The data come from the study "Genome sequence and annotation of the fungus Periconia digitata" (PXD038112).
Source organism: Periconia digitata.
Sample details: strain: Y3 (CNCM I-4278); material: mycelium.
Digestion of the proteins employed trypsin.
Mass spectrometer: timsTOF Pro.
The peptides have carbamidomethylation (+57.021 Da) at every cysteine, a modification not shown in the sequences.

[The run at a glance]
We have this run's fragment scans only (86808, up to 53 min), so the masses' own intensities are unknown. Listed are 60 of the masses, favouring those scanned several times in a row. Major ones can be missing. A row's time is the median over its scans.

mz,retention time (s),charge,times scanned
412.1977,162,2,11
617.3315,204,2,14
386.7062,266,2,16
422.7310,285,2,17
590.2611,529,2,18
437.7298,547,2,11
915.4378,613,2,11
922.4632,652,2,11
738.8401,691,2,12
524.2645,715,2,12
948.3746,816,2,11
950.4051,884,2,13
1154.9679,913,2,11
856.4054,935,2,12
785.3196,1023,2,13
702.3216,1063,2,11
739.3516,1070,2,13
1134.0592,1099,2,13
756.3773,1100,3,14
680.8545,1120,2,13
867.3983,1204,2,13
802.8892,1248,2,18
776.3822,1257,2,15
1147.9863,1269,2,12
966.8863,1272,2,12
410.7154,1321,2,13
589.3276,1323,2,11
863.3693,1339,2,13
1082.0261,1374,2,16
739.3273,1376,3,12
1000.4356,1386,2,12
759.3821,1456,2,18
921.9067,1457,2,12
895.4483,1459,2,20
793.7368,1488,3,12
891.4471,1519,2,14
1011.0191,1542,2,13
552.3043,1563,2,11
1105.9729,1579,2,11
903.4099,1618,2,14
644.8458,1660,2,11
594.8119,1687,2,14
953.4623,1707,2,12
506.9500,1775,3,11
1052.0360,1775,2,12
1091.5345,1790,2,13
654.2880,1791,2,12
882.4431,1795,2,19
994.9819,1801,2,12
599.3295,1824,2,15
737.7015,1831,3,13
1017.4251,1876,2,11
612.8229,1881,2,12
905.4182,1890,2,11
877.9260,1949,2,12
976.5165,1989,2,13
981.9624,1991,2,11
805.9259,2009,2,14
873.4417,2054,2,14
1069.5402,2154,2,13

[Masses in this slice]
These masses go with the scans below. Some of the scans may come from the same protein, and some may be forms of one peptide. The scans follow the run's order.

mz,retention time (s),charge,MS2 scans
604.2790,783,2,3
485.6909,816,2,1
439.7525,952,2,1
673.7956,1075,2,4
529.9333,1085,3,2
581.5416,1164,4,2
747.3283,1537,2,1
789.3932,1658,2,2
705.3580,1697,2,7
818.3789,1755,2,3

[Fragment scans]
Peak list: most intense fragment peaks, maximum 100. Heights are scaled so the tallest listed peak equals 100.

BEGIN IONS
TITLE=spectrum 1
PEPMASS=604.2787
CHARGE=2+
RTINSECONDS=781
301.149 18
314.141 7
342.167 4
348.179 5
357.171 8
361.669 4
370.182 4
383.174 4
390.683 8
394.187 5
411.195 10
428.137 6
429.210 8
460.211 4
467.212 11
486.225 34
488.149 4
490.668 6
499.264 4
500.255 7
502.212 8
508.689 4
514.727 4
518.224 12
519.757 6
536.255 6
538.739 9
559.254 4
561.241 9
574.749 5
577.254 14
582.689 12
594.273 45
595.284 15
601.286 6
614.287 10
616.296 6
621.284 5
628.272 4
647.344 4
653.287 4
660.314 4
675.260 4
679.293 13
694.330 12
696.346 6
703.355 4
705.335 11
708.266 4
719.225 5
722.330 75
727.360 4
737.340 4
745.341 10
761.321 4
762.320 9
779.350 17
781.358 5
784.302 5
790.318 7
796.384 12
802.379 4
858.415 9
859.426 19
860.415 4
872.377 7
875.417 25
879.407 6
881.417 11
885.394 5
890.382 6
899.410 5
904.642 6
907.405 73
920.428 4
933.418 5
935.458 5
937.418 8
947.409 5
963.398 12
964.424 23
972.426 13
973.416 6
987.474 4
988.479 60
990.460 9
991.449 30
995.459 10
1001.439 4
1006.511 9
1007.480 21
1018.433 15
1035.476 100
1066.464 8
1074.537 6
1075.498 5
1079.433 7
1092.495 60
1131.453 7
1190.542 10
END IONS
Proposed sequence: unknown

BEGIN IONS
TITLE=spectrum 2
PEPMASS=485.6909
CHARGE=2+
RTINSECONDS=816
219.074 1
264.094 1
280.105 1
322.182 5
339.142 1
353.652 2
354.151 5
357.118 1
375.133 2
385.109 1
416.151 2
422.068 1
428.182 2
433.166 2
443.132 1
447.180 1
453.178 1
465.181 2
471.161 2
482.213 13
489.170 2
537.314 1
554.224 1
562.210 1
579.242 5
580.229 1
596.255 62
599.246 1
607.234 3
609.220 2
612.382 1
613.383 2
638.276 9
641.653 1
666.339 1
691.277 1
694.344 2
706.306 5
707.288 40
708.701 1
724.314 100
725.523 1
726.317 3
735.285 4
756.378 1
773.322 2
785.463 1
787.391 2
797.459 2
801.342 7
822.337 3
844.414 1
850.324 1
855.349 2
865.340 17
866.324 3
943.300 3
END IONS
Proposed sequence: DMQNCFR
Reliability: very high, 99%
Source protein: Mitochondrial intermembrane space import and assembly protein 40 (PDIGIT_LOCUS7166, A0A9W4UG68)
Fragment matches: 724.314 is y5, 596.255 is y4, 707.288 is y5-NH3, 482.213 is y3, 322.182 is y2, 354.151 is y5-NH3++, 428.182 is y6++, 471.161 is b4-H2O, 465.181 is y3-NH3, 489.170 is b4, 855.349 is y6, 375.133 is b3, 219.074 is a2, 357.118 is b3-H2O

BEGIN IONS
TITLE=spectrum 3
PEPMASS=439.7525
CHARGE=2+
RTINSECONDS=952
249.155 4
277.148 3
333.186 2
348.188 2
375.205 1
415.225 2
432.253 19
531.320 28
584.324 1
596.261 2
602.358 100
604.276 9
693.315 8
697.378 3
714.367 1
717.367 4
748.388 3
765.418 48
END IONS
Proposed sequence: LYAVVASR
Reliability: high, 90%
Fragment matches: 602.358 is y6, 765.418 is y7, 531.320 is y5, 432.253 is y4, 249.155 is a2, 748.388 is y7-NH3, 333.186 is y3, 415.225 is y4-NH3, 348.188 is b3

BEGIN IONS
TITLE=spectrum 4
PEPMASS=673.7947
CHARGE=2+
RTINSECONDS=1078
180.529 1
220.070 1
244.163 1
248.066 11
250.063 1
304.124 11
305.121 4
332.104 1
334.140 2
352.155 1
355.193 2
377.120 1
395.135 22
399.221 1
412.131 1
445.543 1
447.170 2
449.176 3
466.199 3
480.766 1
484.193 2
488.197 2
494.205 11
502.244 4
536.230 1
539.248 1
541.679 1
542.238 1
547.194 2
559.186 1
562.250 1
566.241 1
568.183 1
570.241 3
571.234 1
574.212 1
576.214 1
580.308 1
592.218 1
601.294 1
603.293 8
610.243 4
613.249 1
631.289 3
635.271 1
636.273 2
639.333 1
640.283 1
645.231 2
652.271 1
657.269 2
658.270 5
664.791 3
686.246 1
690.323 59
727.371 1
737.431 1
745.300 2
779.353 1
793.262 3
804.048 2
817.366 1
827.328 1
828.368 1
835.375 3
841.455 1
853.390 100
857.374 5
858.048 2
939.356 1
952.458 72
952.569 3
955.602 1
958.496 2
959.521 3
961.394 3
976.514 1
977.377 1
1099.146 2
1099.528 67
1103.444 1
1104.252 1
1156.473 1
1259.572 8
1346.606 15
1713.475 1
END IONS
Proposed sequence: SCFVYSTEEPK
Reliability: very high, 99%
Source protein: Mitochondrial intermembrane space import and assembly protein 40 (PDIGIT_LOCUS7166, A0A9W4UG68)
Fragment matches: 853.390 is y7, 952.458 is y8, 1099.528 is y9, 690.323 is y6, 395.135 is b3, 248.066 is b2, 494.205 is b4, 603.293 is y5, 1259.572 is y10, 502.244 is y4, 835.375 is y7-H2O, 664.791 is p-H2O++, 657.269 is b5, 355.193 is y3-H2O, 447.170 is internal STEE, 827.328 is b7-H2O, 244.163 is y2, 1103.444 is b9

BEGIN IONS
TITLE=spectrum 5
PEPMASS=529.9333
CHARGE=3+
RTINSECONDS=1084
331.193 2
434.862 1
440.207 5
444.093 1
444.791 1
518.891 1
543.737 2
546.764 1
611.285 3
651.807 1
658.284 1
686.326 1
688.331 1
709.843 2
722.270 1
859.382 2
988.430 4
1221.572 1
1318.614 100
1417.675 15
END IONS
Proposed sequence: GLVPESYRPEEPSK
Reliability: high, 90%
Source protein: Mitochondrial intermembrane space import and assembly protein 40 (PDIGIT_LOCUS7166, A0A9W4UG68)
Fragment matches: 1318.614 is y11, 1417.675 is y12, 440.207 is y11+++, 611.285 is y10++, 331.193 is y3, 546.764 is y9++, 1221.572 is y10, 686.326 is y6

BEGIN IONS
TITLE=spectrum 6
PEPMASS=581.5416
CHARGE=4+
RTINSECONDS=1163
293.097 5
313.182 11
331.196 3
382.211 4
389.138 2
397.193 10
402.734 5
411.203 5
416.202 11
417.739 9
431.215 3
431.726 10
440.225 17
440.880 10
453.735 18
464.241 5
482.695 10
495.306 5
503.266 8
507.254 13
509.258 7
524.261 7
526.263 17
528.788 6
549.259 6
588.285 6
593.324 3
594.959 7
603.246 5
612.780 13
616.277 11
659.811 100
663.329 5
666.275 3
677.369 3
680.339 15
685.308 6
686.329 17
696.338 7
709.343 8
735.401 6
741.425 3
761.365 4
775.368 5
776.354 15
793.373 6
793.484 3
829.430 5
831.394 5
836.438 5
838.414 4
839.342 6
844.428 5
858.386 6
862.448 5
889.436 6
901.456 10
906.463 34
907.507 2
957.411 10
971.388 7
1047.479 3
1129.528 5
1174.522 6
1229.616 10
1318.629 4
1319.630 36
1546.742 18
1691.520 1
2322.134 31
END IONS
Against scan 5, the neutral mass is about 735.36 Da heavier. Shared peaks include scan 5's y3, y6 and y11.
Proposed sequence: PSKPDPNGLVPESYRPEEPSK
Reliability: high, 90%
Source protein: Mitochondrial intermembrane space import and assembly protein 40 (PDIGIT_LOCUS7166, A0A9W4UG68)
Fragment matches: 659.811 is y11++, 906.463 is b9, 453.735 is b9++, 686.329 is y6, 776.354 is b8-NH3, 507.254 is b5-H2O, 313.182 is b3, 397.193 is b8++, 503.266 is b10++, 709.343 is y12++, 889.436 is b9-NH3, 793.373 is b8, 775.368 is b8-H2O, 1318.629 is y11, 331.196 is y3

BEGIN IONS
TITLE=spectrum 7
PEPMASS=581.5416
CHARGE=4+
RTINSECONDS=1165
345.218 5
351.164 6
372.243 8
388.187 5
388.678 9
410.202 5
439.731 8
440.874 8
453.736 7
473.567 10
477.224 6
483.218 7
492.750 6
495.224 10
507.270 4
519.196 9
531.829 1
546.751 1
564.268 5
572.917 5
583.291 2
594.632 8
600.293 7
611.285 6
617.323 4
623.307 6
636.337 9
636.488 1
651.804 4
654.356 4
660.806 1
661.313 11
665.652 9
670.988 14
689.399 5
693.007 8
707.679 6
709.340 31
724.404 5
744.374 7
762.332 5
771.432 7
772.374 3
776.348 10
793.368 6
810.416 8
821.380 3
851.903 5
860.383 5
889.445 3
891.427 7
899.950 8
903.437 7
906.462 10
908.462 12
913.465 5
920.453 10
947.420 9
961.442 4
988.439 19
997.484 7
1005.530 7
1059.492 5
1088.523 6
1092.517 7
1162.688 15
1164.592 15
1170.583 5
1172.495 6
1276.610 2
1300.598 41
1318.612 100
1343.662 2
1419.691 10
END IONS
Same precursor as scan 6 and at about the same time. The peaks in common include scan 6's b8, b9, b9++, y11 and y12++.
Proposed sequence: PSKPDPNGLVPESYRPEEPSK
Reliability: high, 90%
Source protein: Mitochondrial intermembrane space import and assembly protein 40 (PDIGIT_LOCUS7166, A0A9W4UG68)
Fragment matches: 1318.612 is y11, 1300.598 is y11-H2O, 709.340 is y12++, 670.988 is y18+++, 906.462 is b9, 776.348 is b8-NH3, 388.678 is b8-NH3++, 899.950 is y16++, 810.416 is b15-H2O++, 453.736 is b9++, 997.484 is y18-NH3++, 600.293 is y16+++, 891.427 is y16-NH3++, 1092.517 is y9, 1005.530 is b10, 793.368 is b8, 611.285 is y10++, 388.187 is b8-H2O++, 889.445 is b9-NH3

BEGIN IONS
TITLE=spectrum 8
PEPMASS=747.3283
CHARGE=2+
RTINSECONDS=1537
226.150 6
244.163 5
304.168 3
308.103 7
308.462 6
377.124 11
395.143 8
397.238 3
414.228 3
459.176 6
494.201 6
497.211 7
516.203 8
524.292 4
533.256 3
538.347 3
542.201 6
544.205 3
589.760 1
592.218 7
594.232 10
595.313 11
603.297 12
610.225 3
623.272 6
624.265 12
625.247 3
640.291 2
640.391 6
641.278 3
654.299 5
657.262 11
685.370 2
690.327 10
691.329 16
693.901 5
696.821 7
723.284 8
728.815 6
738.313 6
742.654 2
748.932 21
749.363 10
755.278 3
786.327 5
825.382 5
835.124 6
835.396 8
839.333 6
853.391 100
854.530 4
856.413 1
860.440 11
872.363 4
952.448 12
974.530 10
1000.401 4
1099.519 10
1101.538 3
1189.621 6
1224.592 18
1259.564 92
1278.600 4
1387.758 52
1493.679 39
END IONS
Compared with scan 4, this peptide measures about 147.07 Da heavier. Recurring here: that scan's y2, y5, y6, y7, y8, y9 and y10. Shifted by that mass: scan 4's b2 to 395.143 (b3 here), b3 to 542.201 (b4 here), b4 to 641.278 (b5 here).
Proposed sequence: FSCFVYSTEEPK
Reliability: very high, 99%
Source protein: Mitochondrial intermembrane space import and assembly protein 40 (PDIGIT_LOCUS7166, A0A9W4UG68)
Fragment matches: 853.391 is y7, 1259.564 is y10, 952.448 is y8, 603.297 is y5, 377.124 is b3-H2O, 1099.519 is y9, 690.327 is y6, 835.396 is y7-H2O, 395.143 is b3, 308.103 is internal CF, 542.201 is b4, 623.272 is b5-H2O, 494.201 is internal SCFV, 244.163 is y2, 786.327 is b6-H2O, 641.278 is b5

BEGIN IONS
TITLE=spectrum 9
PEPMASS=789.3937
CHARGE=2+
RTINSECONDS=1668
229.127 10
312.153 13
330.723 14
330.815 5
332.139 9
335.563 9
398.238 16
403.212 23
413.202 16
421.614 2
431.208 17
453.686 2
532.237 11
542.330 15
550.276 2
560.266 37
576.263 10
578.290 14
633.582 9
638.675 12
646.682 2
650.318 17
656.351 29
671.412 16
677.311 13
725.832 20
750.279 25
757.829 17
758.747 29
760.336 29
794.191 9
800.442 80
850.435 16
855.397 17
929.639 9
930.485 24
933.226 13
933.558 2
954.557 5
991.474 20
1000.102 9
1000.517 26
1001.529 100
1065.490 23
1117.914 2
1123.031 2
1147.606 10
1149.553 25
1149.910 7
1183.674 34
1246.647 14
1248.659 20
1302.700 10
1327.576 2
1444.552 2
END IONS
Proposed sequence: TTEVFAEEPSQIVK
Reliability: low, 50%
Source protein: Mitochondrial intermembrane space import and assembly protein 40 (PDIGIT_LOCUS7166, A0A9W4UG68), if the peptide is right
Fragment matches: 800.442 is y7, 560.266 is b5-H2O, 760.336 is b7-H2O, 1000.517 is y9, 403.212 is a4, 431.208 is b4, 413.202 is b4-H2O, 671.412 is y6, 578.290 is b5, 1246.647 is y11, 1147.606 is y10, 332.139 is b3

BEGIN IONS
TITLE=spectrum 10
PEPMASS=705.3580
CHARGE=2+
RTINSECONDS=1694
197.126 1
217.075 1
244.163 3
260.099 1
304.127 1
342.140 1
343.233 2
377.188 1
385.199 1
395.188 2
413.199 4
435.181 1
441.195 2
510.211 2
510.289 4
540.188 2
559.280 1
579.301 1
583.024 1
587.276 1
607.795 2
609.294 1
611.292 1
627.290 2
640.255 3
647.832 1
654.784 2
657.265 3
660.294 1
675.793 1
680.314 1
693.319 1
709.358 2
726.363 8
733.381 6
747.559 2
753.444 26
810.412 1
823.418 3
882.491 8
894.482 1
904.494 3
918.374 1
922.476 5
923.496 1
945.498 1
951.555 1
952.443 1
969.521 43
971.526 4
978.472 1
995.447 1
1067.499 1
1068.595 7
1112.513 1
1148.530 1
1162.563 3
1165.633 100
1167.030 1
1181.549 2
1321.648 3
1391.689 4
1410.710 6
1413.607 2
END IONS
Proposed sequence: DEPVSEPEALVPK
Reliability: very high, 99%
Source protein: Mitochondrial intermembrane space import and assembly protein 40 (PDIGIT_LOCUS7166, A0A9W4UG68)
Fragment matches: 1165.633 is y11, 969.521 is y9, 753.444 is y7, 882.491 is y8, 1068.595 is y10, 510.289 is internal PEALV, 413.199 is a4, 657.265 is b6, 244.163 is y2, 343.233 is y3, 441.195 is b4, 510.211 is b5-H2O, 1067.499 is b10, 647.832 is y12++, 1148.530 is b11-H2O, 197.126 is internal PV

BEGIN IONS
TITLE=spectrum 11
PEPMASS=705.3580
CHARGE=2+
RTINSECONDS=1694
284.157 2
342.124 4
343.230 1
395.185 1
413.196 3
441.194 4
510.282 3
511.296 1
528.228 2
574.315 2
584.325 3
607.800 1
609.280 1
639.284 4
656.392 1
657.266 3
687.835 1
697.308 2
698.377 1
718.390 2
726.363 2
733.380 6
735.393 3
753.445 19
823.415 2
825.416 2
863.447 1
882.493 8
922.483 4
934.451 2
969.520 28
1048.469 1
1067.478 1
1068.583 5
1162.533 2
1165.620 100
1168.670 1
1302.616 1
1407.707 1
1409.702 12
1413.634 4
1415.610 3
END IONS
Same precursor as scan 10 and at about the same time. Recurring here: that scan's b4, b6, b10, y3, y7, y8, y9 and y10.
Proposed sequence: DEPVSEPEALVPK
Reliability: very high, 99%
Source protein: Mitochondrial intermembrane space import and assembly protein 40 (PDIGIT_LOCUS7166, A0A9W4UG68)
Fragment matches: 969.520 is y9, 753.445 is y7, 1409.702 is p, 882.493 is y8, 1068.583 is y10, 441.194 is b4, 342.124 is b3, 657.266 is b6, 413.196 is a4, 528.228 is b5, 284.157 is internal PVS, 574.315 is y11-H2O++, 343.230 is y3, 1067.478 is b10, 656.392 is y6

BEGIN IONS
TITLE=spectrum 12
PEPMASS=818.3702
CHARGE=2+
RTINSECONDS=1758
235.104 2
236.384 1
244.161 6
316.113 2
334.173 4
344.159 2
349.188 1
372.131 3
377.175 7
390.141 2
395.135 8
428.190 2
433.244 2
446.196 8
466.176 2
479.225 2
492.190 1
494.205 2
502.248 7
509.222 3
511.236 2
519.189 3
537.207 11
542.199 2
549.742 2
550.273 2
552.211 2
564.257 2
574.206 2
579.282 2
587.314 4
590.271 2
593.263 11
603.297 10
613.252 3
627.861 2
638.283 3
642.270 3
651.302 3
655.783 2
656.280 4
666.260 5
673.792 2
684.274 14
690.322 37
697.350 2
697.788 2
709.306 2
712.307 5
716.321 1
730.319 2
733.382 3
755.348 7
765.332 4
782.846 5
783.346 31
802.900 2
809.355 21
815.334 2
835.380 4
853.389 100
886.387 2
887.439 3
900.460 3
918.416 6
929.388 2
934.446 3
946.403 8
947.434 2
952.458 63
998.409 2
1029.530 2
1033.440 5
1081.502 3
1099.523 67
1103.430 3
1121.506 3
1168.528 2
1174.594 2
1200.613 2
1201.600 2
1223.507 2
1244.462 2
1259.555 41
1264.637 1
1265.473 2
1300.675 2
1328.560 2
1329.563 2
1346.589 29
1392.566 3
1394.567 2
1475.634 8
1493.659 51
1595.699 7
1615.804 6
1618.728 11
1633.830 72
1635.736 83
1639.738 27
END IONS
Against scan 8, the neutral mass is about 142.08 Da heavier. The peaks in common include scan 8's y2, y5, y6, y7, y8, y9 and y10. Moved by the same mass: scan 8's b4 to 684.274 (b6 here), b5 to 783.346 (b7 here).
Proposed sequence: AAFSCFVYSTEEPK
Reliability: very high, 99%
Source protein: Mitochondrial intermembrane space import and assembly protein 40 (PDIGIT_LOCUS7166, A0A9W4UG68)
Fragment matches: 853.389 is y7, 1635.736 is p, 1099.523 is y9, 952.458 is y8, 1493.659 is y12, 1259.555 is y10, 690.322 is y6, 783.346 is b7, 1346.589 is y11, 809.355 is p-H2O++, 684.274 is b6, 537.207 is b5, 603.297 is y5, 1475.634 is y12-H2O, 946.403 is b8, 395.135 is internal FSC, 377.175 is b4, 502.248 is y4, 755.348 is a7, 244.161 is y2, 918.416 is a8, 1033.440 is b9, 782.846 is y13++, 666.260 is b6-H2O, 765.332 is b7-H2O, 835.380 is y7-H2O, 656.280 is a6, 1081.502 is y9-H2O, 519.189 is b5-H2O, 934.446 is y8-H2O, 1392.566 is b12, 550.273 is y9++, 494.205 is internal SCFV, 673.792 is y11++, 1329.563 is y11-NH3, 1328.560 is y11-H2O, 466.176 is internal AFSC, 235.104 is internal FS

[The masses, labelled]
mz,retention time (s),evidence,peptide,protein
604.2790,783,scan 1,unknown,-
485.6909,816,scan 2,DMQNCFR,Mitochondrial intermembrane space import and assembly protein 40 (A0A9W4UG68)
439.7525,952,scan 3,LYAVVASR,-
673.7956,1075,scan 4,SCFVYSTEEPK,Mitochondrial intermembrane space import and assembly protein 40 (A0A9W4UG68)
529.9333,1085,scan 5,GLVPESYRPEEPSK,Mitochondrial intermembrane space import and assembly protein 40 (A0A9W4UG68)
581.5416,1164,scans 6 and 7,PSKPDPNGLVPESYRPEEPSK,Mitochondrial intermembrane space import and assembly protein 40 (A0A9W4UG68)
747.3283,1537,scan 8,FSCFVYSTEEPK,Mitochondrial intermembrane space import and assembly protein 40 (A0A9W4UG68)
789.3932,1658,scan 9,TTEVFAEEPSQIVK (uncertain),"Mitochondrial intermembrane space import and assembly protein 40 (A0A9W4UG68), if the peptide is right"
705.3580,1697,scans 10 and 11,DEPVSEPEALVPK,Mitochondrial intermembrane space import and assembly protein 40 (A0A9W4UG68)
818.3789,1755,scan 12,AAFSCFVYSTEEPK,Mitochondrial intermembrane space import and assembly protein 40 (A0A9W4UG68)

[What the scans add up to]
- Scans 2, 4, 5, 6, 7, 8, 10, 11 and 12: 7 peptides of Mitochondrial intermembrane space import and assembly protein 40 (PDIGIT_LOCUS7166, A0A9W4UG68). These scans cover residues 170-183, 193-199, 260-280 and 283-295 of its 308 residues. Scan 9 may belong here too.